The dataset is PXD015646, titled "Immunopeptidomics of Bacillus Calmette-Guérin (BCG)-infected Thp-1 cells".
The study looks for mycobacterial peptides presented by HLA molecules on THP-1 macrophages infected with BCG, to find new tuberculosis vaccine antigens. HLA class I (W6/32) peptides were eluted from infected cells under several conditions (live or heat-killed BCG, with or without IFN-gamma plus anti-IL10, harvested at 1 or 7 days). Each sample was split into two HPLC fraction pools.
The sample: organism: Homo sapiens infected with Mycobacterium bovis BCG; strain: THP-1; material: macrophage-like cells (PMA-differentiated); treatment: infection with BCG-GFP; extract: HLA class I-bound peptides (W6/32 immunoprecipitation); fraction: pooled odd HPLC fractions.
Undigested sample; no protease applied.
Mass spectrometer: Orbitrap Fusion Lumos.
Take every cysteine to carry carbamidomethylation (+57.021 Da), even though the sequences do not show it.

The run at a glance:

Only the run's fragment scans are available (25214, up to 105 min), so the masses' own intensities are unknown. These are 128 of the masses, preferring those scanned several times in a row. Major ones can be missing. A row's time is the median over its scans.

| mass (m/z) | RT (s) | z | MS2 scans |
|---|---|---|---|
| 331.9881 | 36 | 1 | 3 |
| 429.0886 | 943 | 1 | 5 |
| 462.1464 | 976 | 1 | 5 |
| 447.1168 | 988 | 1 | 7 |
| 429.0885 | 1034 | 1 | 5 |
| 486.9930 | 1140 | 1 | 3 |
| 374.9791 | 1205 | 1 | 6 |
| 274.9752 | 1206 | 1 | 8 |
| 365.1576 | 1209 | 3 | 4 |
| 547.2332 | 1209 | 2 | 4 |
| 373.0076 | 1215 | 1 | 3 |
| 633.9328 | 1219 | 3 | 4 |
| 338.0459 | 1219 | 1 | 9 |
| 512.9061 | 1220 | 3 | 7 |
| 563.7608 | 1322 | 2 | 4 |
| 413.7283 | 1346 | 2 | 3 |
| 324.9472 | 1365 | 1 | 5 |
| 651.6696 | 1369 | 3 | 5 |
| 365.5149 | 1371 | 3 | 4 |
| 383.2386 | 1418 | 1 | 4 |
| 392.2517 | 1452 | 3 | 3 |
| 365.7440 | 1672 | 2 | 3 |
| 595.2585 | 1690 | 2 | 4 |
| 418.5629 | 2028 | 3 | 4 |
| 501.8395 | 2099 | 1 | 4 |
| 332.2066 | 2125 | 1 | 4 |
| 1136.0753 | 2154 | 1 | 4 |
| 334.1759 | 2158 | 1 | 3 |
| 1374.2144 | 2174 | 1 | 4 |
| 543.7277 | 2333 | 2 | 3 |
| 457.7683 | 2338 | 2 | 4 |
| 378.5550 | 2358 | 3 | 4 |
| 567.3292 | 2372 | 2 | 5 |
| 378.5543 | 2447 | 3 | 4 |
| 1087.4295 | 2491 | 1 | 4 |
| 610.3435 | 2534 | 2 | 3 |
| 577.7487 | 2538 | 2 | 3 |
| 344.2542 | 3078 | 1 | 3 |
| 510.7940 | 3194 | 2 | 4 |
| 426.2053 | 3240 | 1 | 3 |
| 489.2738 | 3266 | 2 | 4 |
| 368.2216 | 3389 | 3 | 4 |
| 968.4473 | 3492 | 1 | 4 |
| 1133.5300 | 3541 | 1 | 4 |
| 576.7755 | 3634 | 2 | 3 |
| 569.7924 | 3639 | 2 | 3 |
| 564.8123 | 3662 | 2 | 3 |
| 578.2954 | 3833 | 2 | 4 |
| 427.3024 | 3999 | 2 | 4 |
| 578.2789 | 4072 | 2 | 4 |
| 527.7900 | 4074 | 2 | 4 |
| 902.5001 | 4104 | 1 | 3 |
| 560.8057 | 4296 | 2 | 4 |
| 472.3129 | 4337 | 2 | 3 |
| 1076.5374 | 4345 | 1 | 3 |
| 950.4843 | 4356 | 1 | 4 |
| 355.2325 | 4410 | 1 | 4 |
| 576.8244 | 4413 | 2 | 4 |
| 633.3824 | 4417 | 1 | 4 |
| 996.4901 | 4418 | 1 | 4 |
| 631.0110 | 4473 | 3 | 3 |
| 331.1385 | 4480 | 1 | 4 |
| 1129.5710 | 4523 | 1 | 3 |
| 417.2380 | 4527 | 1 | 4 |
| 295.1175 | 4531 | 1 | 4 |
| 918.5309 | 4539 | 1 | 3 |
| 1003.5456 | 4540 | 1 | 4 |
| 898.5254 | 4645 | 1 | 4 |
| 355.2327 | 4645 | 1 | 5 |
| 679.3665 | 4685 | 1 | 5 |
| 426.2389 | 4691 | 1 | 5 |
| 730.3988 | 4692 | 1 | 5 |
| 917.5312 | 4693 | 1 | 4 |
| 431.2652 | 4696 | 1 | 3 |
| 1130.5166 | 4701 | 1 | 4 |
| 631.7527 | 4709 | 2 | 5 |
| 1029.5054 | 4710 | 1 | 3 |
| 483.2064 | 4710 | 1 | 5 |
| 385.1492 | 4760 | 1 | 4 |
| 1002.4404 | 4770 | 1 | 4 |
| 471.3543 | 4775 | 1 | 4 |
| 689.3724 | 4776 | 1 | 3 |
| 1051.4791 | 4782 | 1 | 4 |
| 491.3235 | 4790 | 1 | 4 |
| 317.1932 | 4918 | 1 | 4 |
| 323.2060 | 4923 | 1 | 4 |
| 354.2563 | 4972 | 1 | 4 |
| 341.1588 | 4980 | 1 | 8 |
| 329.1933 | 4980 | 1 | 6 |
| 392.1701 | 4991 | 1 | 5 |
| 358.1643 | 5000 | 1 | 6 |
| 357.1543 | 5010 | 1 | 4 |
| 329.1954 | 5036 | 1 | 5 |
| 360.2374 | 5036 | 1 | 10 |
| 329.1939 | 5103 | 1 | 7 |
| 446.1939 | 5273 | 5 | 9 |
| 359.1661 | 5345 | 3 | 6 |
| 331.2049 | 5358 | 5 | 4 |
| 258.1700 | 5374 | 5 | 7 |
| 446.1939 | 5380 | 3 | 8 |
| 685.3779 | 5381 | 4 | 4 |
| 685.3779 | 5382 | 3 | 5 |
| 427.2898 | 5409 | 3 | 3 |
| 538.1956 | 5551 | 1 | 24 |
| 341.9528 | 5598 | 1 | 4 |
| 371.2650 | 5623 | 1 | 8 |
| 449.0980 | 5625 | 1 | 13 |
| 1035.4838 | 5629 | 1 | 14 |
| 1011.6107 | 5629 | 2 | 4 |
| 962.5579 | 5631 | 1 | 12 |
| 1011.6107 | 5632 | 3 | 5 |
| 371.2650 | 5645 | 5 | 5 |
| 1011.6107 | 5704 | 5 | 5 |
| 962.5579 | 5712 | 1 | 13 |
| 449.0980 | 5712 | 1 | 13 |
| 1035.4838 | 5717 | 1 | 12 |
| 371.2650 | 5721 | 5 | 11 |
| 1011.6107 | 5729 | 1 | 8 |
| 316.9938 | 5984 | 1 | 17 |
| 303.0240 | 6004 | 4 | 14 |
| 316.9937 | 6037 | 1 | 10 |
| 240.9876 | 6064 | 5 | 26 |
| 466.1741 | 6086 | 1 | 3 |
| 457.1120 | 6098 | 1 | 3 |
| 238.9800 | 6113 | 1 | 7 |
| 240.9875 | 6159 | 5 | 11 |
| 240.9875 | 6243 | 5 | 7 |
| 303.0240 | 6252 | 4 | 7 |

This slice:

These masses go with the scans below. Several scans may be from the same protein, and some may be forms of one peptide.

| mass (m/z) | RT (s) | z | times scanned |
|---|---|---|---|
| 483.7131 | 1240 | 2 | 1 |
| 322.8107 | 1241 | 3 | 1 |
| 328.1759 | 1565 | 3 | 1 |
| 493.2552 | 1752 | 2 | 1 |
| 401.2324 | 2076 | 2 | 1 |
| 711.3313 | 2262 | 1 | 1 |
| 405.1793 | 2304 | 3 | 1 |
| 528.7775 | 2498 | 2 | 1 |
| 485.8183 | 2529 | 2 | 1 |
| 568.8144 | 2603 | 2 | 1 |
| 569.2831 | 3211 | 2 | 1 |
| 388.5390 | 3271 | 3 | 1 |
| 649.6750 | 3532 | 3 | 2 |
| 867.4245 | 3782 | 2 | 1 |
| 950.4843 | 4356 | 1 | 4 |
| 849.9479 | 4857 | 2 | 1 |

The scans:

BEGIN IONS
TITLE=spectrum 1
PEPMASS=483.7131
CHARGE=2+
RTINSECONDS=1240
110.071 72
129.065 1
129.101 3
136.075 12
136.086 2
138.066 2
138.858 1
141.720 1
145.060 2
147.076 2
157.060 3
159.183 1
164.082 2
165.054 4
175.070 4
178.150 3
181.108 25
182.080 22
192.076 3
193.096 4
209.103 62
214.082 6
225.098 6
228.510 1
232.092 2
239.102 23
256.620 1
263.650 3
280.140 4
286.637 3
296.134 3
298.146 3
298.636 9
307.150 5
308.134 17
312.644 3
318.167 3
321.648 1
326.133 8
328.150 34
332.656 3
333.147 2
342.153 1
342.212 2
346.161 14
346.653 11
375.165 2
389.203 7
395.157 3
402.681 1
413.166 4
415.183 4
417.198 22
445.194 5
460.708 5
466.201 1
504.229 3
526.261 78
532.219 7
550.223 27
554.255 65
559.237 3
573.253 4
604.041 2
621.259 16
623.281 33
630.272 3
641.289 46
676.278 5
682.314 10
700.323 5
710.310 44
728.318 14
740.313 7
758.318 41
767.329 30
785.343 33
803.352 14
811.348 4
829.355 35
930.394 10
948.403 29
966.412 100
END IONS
Candidate: HAHAHSSGY
Match confidence: very high
Also possible: n/a
Source protein: SOSS complex subunit C (INIP, Q9NRY2, Homo sapiens)
Peak assignments:
110.071: imm. H
136.075: imm. Y
145.060: SG internal
147.076: SS-CO internal
157.060: SS-H2O internal
175.070: SS internal
181.108: a2
182.080: y1
209.103: b2
214.082: SSG-H2O internal
225.098: HS internal
232.092: SSG internal
239.102: y2
280.140: AHA internal
296.134: AHS internal
318.167: a3
326.133: y3
328.150: b3-H2O
346.161: b3
389.203: a4
395.157: y4-H2O
413.166: y4
415.183: y8++
417.198: b4
526.261: a5
550.223: y5
554.255: b5
621.259: y6
623.281: b6-H2O
641.289: b6
700.323: a7
710.310: b7-H2O
728.318: b7
740.313: y7-H2O
758.318: y7
767.329: b8-H2O
785.343: b8
811.348: y8-H2O
829.355: y8
966.412: precursor

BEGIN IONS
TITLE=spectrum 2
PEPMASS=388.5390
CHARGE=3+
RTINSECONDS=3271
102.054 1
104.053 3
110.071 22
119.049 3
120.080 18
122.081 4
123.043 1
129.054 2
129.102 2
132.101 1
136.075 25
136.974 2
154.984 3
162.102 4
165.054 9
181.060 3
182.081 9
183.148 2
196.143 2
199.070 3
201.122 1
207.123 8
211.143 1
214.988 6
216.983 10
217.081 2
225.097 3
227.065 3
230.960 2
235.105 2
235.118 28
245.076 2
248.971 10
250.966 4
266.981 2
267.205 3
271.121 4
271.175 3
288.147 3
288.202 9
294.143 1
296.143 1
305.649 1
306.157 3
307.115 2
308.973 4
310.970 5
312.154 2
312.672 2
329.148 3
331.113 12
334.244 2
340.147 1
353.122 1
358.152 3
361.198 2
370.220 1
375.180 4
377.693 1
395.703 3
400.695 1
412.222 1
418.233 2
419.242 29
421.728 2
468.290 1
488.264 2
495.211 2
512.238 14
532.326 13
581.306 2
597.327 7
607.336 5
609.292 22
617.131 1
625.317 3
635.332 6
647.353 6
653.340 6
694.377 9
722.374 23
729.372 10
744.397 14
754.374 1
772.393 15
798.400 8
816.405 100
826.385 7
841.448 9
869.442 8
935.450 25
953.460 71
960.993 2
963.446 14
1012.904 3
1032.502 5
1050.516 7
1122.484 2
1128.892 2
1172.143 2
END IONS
Candidate: LPHSMRIFY
Match confidence: very high
Also possible: n/a
Source protein: Pseudouridylate synthase PUS7L (PUS7L, Q9H0K6, Homo sapiens)
Peak assignments:
104.053: imm. M
110.071: imm. H
120.080: imm. F
136.075: imm. Y
182.081: y1
183.148: a2
207.123: PH-CO internal
211.143: b2
225.097: HS internal
235.118: PH internal
288.147: MR internal
329.148: y2
375.180: SMR internal
418.233: b7++
488.264: SMRI internal
512.238: HSMR internal
581.306: y4-NH3
609.292: PHSMR internal
694.377: a6
722.374: b6
729.372: y5
798.400: y6-H2O
816.405: y6
935.450: y7-H2O
953.460: y7
1032.502: y8-H2O
1050.516: y8

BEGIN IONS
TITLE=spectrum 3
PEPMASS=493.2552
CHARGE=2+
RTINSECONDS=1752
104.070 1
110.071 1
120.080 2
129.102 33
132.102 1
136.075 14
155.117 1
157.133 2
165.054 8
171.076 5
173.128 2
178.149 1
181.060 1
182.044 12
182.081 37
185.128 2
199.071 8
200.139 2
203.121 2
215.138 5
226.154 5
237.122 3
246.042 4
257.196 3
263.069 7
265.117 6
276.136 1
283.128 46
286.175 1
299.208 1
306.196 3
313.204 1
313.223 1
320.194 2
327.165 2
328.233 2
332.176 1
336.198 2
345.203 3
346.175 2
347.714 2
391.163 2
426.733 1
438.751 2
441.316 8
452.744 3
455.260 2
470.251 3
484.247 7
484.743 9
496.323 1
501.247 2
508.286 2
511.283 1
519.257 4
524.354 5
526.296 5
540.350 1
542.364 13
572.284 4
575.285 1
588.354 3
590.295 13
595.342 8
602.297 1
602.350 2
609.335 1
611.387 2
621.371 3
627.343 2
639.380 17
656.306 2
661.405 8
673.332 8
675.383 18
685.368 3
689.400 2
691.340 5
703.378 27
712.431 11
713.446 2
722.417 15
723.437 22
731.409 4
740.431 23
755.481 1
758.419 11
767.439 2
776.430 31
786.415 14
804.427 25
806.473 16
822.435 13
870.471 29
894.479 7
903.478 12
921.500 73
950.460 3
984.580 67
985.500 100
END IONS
Candidate: DM[Oxidation]KKAITY
Match confidence: very high
Also possible: n/a
Source protein: Geranylgeranyl transferase type-1 subunit beta (PGGT1B, P53609, Homo sapiens)
Peak assignments:
136.075: imm. Y
182.081: y1
199.071: b2-CH4SO
263.069: b2
265.117: y2-H2O
283.128: y2
286.175: AIT internal
313.223: KAI internal
327.165: b3-CH4SO
328.233: KKA internal
391.163: b3
426.733: y7-H2O++
441.316: KKAI internal
455.260: b4-CH4SO
484.247: precursor-H2O++
484.743: precursor-NH3++
501.247: b4-H2O
519.257: b4
526.296: b5-CH4SO
572.284: b5-H2O
590.295: b5
595.342: y5
639.380: b6-CH4SO
675.383: a6
685.368: b6-H2O
703.378: b6
723.437: y6
740.431: b7-CH4SO
776.430: a7
786.415: b7-H2O
804.427: b7
806.473: y7-CH4SO
870.471: y7
985.500: precursor

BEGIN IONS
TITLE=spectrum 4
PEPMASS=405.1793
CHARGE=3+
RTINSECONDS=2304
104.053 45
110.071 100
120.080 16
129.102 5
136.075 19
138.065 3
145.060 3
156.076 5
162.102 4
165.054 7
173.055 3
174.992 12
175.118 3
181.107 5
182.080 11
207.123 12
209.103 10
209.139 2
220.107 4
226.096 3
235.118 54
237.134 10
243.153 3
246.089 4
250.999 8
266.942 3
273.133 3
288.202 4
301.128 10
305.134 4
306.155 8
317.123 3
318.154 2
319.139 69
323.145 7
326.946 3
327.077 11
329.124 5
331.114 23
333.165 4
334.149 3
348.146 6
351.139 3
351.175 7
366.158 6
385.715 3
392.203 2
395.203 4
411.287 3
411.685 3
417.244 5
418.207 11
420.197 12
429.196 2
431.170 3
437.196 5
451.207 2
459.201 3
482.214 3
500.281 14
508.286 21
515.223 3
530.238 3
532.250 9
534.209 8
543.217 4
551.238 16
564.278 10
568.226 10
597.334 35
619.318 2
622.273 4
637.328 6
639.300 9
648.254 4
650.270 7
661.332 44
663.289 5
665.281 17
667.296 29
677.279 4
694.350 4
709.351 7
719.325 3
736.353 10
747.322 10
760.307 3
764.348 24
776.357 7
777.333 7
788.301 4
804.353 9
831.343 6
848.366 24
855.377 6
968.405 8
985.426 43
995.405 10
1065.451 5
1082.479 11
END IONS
Candidate: MPHANMNVHY
Match confidence: very high
Also possible: n/a
Source protein: MSL complex subunit 3 (MSL3, Q8N5Y2, Homo sapiens)
Peak assignments:
104.053: imm. M
110.071: imm. H
136.075: imm. Y
182.080: y1
301.128: y2-H2O
306.155: PHA internal
319.139: y2
323.145: HAN internal
348.146: b3-H2O
351.175: NVH internal
366.158: b3
418.207: y3
420.197: PHAN internal
431.170: ANMN internal
437.196: b4
459.201: NMNV internal
482.214: MNVH internal
515.223: y4-NH3
532.250: y4
534.209: b5-NH3
551.238: b5
663.289: y5
665.281: PHANMN internal
760.307: y6-NH3
777.333: y6
831.343: y7-NH3
848.366: y7
968.405: y8-NH3
985.426: y8
1065.451: y9-NH3
1082.479: y9

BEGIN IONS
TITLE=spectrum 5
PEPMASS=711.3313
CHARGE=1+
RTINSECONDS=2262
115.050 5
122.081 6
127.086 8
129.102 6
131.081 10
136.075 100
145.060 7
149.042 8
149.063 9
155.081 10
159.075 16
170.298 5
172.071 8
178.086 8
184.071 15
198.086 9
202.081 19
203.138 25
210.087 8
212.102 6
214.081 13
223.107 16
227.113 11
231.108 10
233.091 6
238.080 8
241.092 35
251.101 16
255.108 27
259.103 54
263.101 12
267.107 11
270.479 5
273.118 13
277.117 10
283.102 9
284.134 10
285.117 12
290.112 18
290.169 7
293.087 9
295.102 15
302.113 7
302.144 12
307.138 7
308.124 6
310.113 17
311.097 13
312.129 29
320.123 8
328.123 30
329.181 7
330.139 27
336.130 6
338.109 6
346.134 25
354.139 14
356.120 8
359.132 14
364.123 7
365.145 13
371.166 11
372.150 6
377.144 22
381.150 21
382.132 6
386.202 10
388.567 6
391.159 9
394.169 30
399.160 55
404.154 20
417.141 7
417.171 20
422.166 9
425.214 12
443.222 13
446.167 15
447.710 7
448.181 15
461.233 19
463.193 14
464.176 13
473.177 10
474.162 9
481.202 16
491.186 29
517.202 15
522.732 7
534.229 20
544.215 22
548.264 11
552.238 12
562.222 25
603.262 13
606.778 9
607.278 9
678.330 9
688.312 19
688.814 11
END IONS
Candidate: YSGGGSAL
Match confidence: high
Also possible: n/a
Source protein: Polypeptide N-acetylgalactosaminyltransferase 2 (GALNT2, Q10471, Homo sapiens)
Peak assignments:
136.075: imm. Y
172.071: GGG internal
184.071: SGG-H2O internal
202.081: SGG internal
203.138: y2
223.107: a2
251.101: b2
259.103: SGGG internal
273.118: GGSA internal
290.169: y3
308.124: b3
329.181: y4-H2O
365.145: b4
386.202: y5-H2O
394.169: a5
404.154: b5-H2O
422.166: b5
443.222: y6-H2O
461.233: y6
491.186: b6-H2O
548.264: y7
562.222: b7-H2O

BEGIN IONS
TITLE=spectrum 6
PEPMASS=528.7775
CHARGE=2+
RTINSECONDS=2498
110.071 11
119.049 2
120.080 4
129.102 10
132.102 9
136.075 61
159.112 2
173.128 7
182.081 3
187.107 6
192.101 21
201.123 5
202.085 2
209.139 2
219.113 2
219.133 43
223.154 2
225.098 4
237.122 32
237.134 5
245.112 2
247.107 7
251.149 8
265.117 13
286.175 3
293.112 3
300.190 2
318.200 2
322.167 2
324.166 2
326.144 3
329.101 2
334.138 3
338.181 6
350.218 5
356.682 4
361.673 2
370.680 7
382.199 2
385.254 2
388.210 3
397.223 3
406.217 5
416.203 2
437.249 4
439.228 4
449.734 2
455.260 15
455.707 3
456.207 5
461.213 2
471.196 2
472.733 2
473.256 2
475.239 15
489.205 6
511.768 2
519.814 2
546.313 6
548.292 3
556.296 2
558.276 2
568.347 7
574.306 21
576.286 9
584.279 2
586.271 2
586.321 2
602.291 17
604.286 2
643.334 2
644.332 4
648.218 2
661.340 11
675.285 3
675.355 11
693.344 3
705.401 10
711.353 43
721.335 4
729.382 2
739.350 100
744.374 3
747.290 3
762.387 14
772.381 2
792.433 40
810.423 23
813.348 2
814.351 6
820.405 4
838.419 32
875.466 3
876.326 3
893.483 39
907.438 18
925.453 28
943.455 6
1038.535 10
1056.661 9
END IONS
Candidate: YTSHLHVSL
Match confidence: very high
Also possible: n/a
Source protein: Protein bicaudal D homolog 2 (BICD2, Q8TD16, Homo sapiens)
Peak assignments:
110.071: imm. H
132.102: y1
136.075: imm. Y
159.112: VS-CO internal
187.107: VS internal
201.123: y2-H2O
209.139: HV-CO internal
219.133: y2
223.154: HL-CO internal
225.098: SH internal
237.122: a2
237.134: HV internal
247.107: b2-H2O
251.149: HL internal
265.117: b2
300.190: y3-H2O
318.200: y3
324.166: HVS internal
326.144: TSH internal
334.138: b3-H2O
338.181: SHL internal
350.218: LHV internal
388.210: HLH internal
437.249: y4-H2O
439.228: TSHL internal
455.260: y4
461.213: a4
471.196: b4-H2O
475.239: SHLH internal
489.205: b4
568.347: y5
584.279: b5-H2O
602.291: b5
705.401: y6
711.353: a6
721.335: b6-H2O
739.350: b6
792.433: y7
810.423: a7
820.405: b7-H2O
838.419: b7
875.466: y8-H2O
893.483: y8
907.438: b8-H2O
925.453: b8

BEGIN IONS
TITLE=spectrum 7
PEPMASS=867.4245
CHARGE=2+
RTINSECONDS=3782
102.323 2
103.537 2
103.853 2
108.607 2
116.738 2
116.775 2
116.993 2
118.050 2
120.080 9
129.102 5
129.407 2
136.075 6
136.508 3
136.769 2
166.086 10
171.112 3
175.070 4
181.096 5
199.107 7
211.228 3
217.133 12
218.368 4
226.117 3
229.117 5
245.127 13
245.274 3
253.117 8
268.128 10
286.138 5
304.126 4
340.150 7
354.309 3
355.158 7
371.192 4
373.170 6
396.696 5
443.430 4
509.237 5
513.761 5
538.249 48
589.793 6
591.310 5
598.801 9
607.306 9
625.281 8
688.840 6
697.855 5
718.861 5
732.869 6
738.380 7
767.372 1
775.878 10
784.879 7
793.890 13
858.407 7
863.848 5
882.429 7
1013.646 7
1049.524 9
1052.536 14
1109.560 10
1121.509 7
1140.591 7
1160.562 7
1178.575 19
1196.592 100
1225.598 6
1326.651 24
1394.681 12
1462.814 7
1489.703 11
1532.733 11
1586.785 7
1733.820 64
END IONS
Candidate: FPYTTKGSGLGSPTSSF
Match confidence: very high
Also possible: n/a
Source protein: Forkhead box protein O3 (FOXO3, O43524, Homo sapiens)
Peak assignments:
120.080: imm. F
136.075: imm. Y
166.086: y1
171.112: GL internal
175.070: SS internal
181.096: PT-H2O internal
199.107: PT internal
217.133: a2
245.127: b2
253.117: y2
268.128: SPT-H2O internal
286.138: SPT internal
340.150: y3
373.170: SPTS internal
509.237: b4
538.249: y5
589.793: b12-H2O++
591.310: PYTTK internal
598.801: b12++
625.281: y6
688.840: b14-H2O++
697.855: b14++
738.380: b6
775.878: b16-H2O++
784.879: b16++
793.890: y16++
858.407: precursor-H2O++
882.429: b8
1052.536: b10
1109.560: b11
1178.575: b12-H2O
1196.592: b12
1225.598: y13
1326.651: y14
1394.681: b14
1489.703: y15
1586.785: y16

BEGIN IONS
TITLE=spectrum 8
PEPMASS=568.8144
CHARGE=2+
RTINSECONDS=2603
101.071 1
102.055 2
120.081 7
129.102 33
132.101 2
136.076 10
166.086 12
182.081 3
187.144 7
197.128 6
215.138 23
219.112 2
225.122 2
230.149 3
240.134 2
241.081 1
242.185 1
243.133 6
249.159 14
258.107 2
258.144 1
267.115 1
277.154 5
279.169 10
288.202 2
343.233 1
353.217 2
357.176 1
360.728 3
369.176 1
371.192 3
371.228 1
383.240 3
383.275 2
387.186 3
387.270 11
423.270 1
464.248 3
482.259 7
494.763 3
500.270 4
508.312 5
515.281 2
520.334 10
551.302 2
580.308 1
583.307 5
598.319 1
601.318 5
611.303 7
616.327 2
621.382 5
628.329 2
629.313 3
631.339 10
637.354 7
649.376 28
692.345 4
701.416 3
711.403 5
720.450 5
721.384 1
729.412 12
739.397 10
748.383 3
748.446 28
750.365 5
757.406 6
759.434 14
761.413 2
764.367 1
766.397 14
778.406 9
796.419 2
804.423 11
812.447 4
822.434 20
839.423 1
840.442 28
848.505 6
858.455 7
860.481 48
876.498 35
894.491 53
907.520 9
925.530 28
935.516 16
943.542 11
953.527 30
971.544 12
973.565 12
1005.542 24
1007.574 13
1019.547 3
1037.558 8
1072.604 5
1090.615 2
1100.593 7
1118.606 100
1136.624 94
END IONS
Candidate: ELKEEKTLF
Match confidence: very high
Also possible: n/a
Source protein: Centromere protein F (CENPF, P49454, Homo sapiens)
Peak assignments:
102.055: a1
120.081: imm. F
166.086: y1
215.138: a2
225.122: b2-H2O
243.133: b2
279.169: y2
343.233: a3
353.217: b3-H2O
369.176: KEE-H2O internal
371.228: b3
387.186: KEE internal
482.259: b4-H2O
500.270: b4
508.312: y4
515.281: KEEK internal
601.318: a5
611.303: b5-H2O
629.313: b5
637.354: y5
729.412: a6
739.397: b6-H2O
748.383: y6-H2O
757.406: b6
766.397: y6
840.442: b7-H2O
858.455: b7
894.491: y7
943.542: a8
953.527: b8-H2O
971.544: b8
1007.574: y8
1136.624: precursor

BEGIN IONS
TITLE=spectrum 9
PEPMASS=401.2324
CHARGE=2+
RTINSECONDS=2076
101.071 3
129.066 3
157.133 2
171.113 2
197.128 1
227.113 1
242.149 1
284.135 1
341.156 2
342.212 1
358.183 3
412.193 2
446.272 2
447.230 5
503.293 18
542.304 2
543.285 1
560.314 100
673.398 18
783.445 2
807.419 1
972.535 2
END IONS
Candidate: GALGGSRAL
Match confidence: high
Also possible: n/a
Source protein: Forkhead box protein O3 (FOXO3, O43524, Homo sapiens)
Peak assignments:
101.071: a2
129.066: b2
171.113: LG internal
242.149: b3
342.212: y3-NH3
358.183: GGSR internal
446.272: y4
503.293: y5
542.304: y6-H2O
543.285: y6-NH3
560.314: y6
673.398: y7

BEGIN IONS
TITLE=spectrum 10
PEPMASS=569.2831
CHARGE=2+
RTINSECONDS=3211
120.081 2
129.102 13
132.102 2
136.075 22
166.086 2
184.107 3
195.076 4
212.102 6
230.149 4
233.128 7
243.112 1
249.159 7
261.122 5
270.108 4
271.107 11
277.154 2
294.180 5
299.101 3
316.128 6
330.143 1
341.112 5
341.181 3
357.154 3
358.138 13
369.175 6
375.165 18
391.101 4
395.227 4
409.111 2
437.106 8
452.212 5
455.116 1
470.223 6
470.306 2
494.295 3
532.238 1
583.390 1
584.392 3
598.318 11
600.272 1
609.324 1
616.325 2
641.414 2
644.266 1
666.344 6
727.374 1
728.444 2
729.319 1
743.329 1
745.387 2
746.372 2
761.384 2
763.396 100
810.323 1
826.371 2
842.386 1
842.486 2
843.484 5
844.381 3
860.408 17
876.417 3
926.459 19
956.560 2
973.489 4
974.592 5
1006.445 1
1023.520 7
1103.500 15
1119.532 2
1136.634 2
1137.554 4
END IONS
Candidate: NPYPGDVTKF
Match confidence: very high
Also possible: n/a
Source protein: Ubiquitin-associated protein 2 (UBAP2, Q5T6F2, Homo sapiens)
Peak assignments:
120.081: imm. F
136.075: imm. Y
166.086: y1
184.107: a2
195.076: b2-NH3
212.102: b2
230.149: TK internal
233.128: PY-CO internal
261.122: PY internal
270.108: PGD internal
277.154: y2-NH3
294.180: y2
357.154: b3-H2O
358.138: b3-NH3
369.175: PGDV internal
375.165: b3
395.227: y3
470.223: PGDVT internal
494.295: y4
598.318: PGDVTK internal
609.324: y5
644.266: b6
666.344: y6
743.329: b7
745.387: y7-H2O
746.372: y7-NH3
763.396: y7
826.371: b8-H2O
844.381: b8
926.459: y8
1023.520: y9
1137.554: precursor

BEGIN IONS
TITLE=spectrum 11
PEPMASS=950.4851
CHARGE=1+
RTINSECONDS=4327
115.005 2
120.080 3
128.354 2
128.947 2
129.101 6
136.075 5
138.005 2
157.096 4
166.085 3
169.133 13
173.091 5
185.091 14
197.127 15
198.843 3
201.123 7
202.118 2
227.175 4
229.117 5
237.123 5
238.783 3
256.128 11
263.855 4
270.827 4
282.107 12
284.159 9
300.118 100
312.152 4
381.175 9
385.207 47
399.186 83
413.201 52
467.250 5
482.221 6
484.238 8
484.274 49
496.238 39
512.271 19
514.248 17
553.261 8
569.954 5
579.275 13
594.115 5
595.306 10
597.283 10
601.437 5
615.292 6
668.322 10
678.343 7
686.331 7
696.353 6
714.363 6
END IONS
Candidate: VPSDITTAF
Match confidence: very high
Also possible: n/a
Source protein: Versican core protein (VCAN, P13611, Homo sapiens)
Peak assignments:
120.080: imm. F
166.085: y1
169.133: a2
197.127: b2
237.123: y2
282.107: PSD-H2O internal
284.159: b3
300.118: PSD internal
381.175: b4-H2O
399.186: b4
413.201: PSDI internal
484.274: a5
512.271: b5
514.248: PSDIT internal
595.306: b6-H2O
615.292: PSDITT internal
696.353: b7-H2O
714.363: b7

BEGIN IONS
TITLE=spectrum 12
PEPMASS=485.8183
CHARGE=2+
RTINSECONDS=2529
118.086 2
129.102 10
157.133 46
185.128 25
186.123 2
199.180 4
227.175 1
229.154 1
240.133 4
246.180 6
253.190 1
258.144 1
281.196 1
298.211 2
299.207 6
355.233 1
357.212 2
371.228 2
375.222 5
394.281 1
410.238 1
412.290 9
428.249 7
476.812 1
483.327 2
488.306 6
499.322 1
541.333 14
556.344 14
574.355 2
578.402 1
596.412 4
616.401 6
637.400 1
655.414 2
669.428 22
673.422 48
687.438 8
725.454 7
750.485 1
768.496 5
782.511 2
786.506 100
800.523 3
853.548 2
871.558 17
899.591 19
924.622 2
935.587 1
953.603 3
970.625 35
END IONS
Candidate: ALLGKIEKV
Match confidence: very high
Also possible: n/a
Source protein: Polypeptide N-acetylgalactosaminyltransferase 2 (GALNT2, Q10471, Homo sapiens)
Peak assignments:
118.086: y1
157.133: a2
185.128: b2
186.123: GK internal
199.180: LL-CO internal
227.175: LL internal
229.154: y2-NH3
240.133: EK-H2O internal
246.180: y2
258.144: EK internal
298.211: b3
299.207: LGK internal
355.233: b4
357.212: y3-H2O
371.228: KIE internal
375.222: y3
412.290: LLGK internal
428.249: GKIE internal
476.812: precursor-H2O++
483.327: b5
488.306: y4
499.322: KIEK internal
578.402: b6-H2O
596.412: b6
616.401: y5
655.414: y6-H2O
673.422: y6
725.454: b7
768.496: y7-H2O
786.506: y7
853.548: b8
899.591: y8
970.625: precursor

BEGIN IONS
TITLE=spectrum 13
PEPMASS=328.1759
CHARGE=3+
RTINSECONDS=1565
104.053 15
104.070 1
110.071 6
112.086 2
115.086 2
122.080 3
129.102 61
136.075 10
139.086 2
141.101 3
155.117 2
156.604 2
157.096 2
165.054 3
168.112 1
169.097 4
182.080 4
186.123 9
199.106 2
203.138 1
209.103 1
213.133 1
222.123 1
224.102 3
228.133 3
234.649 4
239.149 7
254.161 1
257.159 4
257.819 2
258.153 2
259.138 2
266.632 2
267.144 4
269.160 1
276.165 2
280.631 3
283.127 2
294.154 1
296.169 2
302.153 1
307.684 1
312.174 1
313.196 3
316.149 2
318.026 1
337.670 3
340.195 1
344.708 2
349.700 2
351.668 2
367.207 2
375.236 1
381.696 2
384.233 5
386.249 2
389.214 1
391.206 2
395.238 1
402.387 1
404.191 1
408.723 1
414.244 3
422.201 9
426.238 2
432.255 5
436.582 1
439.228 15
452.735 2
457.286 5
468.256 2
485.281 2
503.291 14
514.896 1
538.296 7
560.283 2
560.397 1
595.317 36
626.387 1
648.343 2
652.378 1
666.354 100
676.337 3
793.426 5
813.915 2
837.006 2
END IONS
Candidate: MGKAGVRTY
Match confidence: very high
Also possible: n/a
Source protein: Versican core protein (VCAN, P13611, Homo sapiens)
Peak assignments:
104.053: imm. M
112.086: imm. R-NH3
129.102: GV-CO internal
136.075: imm. Y
157.096: GV internal
182.080: y1
186.123: GK internal
228.133: AGV internal
257.159: GKA internal
258.153: RT internal
283.127: y2
313.196: GVR internal
384.233: AGVR internal
389.214: y7-NH3++
414.244: GVRT internal
422.201: y3-NH3
426.238: y8++
439.228: y3
538.296: y4
595.317: y5
648.343: y6-H2O
666.354: y6

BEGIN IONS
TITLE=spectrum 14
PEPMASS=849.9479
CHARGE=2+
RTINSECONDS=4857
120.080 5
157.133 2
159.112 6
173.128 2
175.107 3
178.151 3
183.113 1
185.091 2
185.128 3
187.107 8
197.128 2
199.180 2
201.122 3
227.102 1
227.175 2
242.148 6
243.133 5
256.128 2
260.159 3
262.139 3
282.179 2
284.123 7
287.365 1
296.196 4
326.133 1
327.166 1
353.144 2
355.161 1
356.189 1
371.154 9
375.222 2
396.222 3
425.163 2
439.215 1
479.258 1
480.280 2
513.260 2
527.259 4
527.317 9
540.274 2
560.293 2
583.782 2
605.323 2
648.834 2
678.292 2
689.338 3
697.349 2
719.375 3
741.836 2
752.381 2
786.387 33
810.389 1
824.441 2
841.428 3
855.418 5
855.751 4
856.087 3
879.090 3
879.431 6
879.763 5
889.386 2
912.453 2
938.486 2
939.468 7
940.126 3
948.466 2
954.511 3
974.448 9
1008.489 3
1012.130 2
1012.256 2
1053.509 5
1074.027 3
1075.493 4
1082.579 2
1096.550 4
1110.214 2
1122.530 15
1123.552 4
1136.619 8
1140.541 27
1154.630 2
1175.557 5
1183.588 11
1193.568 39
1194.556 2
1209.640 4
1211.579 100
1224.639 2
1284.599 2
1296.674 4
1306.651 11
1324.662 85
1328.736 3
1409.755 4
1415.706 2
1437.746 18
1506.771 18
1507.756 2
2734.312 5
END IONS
Candidate: DPASPLRMANSALISVG
Match confidence: very high
Also possible: n/a
Source protein: Transmembrane glycoprotein NMB (GPNMB, Q14956, Homo sapiens)
Peak assignments:
157.133: AL-CO internal
159.112: SV-CO internal
173.128: IS-CO internal
175.107: y2
183.113: IS-H2O internal
185.091: a2
185.128: AL internal
187.107: SV internal
199.180: LI-CO internal
201.122: IS internal
227.175: LI internal
256.128: a3
262.139: y3
284.123: b3
353.144: b4-H2O
371.154: b4
375.222: y4
527.259: b10++
719.375: b14++
841.428: precursor-NH3++
939.468: b9
1053.509: b10
1122.530: b11-H2O
1140.541: b11
1183.588: a12
1193.568: b12-H2O
1194.556: b12-NH3
1211.579: b12
1296.674: a13
1306.651: b13-H2O
1324.662: b13
1328.736: y13
1409.755: a14
1437.746: b14
1506.771: b15-H2O
1507.756: b15-NH3

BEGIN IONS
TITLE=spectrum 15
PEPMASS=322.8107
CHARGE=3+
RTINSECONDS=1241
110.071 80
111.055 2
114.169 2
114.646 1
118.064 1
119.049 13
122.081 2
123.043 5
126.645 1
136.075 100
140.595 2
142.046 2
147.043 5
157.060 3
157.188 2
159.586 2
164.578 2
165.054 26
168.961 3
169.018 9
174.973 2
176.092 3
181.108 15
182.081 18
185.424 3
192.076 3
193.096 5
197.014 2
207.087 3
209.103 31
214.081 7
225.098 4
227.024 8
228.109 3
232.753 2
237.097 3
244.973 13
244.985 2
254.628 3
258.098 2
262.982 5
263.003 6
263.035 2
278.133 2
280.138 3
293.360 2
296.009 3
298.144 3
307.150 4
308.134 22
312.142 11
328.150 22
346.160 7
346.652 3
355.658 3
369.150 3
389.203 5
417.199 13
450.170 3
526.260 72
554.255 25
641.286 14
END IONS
The same neutral mass as scan 1, at another charge and at about the same time. Recurring here: that scan's b2, b3, b4, b5, b6 and y1.
Candidate: HAHAHSSGY
Match confidence: very high
Also possible: n/a
Source protein: SOSS complex subunit C (INIP, Q9NRY2, Homo sapiens)
Peak assignments:
110.071: imm. H
136.075: imm. Y
164.578: b3-H2O++
181.108: a2
182.081: y1
207.087: HS-H2O internal
209.103: b2
225.098: HS internal
280.138: AHA internal
312.142: b6-H2O++
328.150: b3-H2O
346.160: b3
355.658: b7-H2O++
369.150: HSSG internal
389.203: a4
417.199: b4
526.260: a5
554.255: b5
641.286: b6

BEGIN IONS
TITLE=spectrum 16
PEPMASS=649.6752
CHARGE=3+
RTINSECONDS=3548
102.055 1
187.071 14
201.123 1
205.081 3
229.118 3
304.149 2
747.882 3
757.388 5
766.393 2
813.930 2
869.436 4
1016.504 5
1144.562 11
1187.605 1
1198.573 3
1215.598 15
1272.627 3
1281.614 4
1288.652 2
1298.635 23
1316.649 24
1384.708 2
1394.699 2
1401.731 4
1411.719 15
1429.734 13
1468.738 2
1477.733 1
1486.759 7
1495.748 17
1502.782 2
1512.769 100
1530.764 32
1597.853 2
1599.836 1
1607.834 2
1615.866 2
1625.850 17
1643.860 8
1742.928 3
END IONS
Candidate: QINRYGHFQATITIVEG
Match confidence: very high
Also possible: n/a
Source protein: Transmembrane glycoprotein NMB (GPNMB, Q14956, Homo sapiens)
Peak assignments:
102.055: imm. E
187.071: y2-H2O
201.123: VE-CO internal
205.081: y2
229.118: VE internal
304.149: y3
869.436: b7
1016.504: b8
1144.562: b9
1187.605: a10
1198.573: b10-NH3
1215.598: b10
1288.652: a11
1298.635: b11-H2O
1316.649: b11
1401.731: a12
1411.719: b12-H2O
1429.734: b12
1502.782: a13
1512.769: b13-H2O
1530.764: b13
1615.866: a14
1625.850: b14-H2O
1643.860: b14
1742.928: b15

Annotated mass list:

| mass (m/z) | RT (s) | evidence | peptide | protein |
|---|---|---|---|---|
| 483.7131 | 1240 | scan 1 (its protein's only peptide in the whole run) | HAHAHSSGY | INIP (rests on one peptide) |
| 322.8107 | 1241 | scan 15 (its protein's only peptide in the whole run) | HAHAHSSGY | INIP (rests on one peptide) |
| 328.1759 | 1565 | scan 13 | MGKAGVRTY | VCAN |
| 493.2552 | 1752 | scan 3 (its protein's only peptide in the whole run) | DM[Oxidation]KKAITY | PGGT1B (rests on one peptide) |
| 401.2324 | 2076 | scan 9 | GALGGSRAL | FOXO3 |
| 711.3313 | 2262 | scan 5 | YSGGGSAL | GALNT2 |
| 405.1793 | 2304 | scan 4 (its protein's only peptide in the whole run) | MPHANMNVHY | MSL3 (rests on one peptide) |
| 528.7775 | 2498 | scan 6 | YTSHLHVSL | BICD2 |
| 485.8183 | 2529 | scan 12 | ALLGKIEKV | GALNT2 |
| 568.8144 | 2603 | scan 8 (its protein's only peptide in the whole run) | ELKEEKTLF | CENPF (rests on one peptide) |
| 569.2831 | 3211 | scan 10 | NPYPGDVTKF | UBAP2 |
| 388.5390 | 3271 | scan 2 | LPHSMRIFY | PUS7L |
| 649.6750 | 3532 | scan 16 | QINRYGHFQATITIVEG | GPNMB |
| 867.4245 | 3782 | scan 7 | FPYTTKGSGLGSPTSSF | FOXO3 |
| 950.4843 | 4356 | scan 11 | VPSDITTAF | VCAN |
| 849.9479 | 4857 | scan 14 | DPASPLRMANSALISVG | GPNMB |

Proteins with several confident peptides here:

- Scans 5 and 12: 2 peptides of Polypeptide N-acetylgalactosaminyltransferase 2 (GALNT2, Q10471, Homo sapiens). These scans cover residues 24-31 and 185-193 of its 571 residues.
- Scans 7 and 9: 2 peptides of Forkhead box protein O3 (FOXO3, O43524, Homo sapiens). These scans cover residues 414-430 and 542-550 of its 673 residues.
- Scans 11 and 13: 2 peptides of Versican core protein (VCAN, P13611, Homo sapiens). These scans cover residues 222-230 and 1203-1211 of its 3396 residues.
- Scans 14 and 16: 2 peptides of Transmembrane glycoprotein NMB (GPNMB, Q14956, Homo sapiens). These scans cover residues 370-386 and 489-505 of its 572 residues.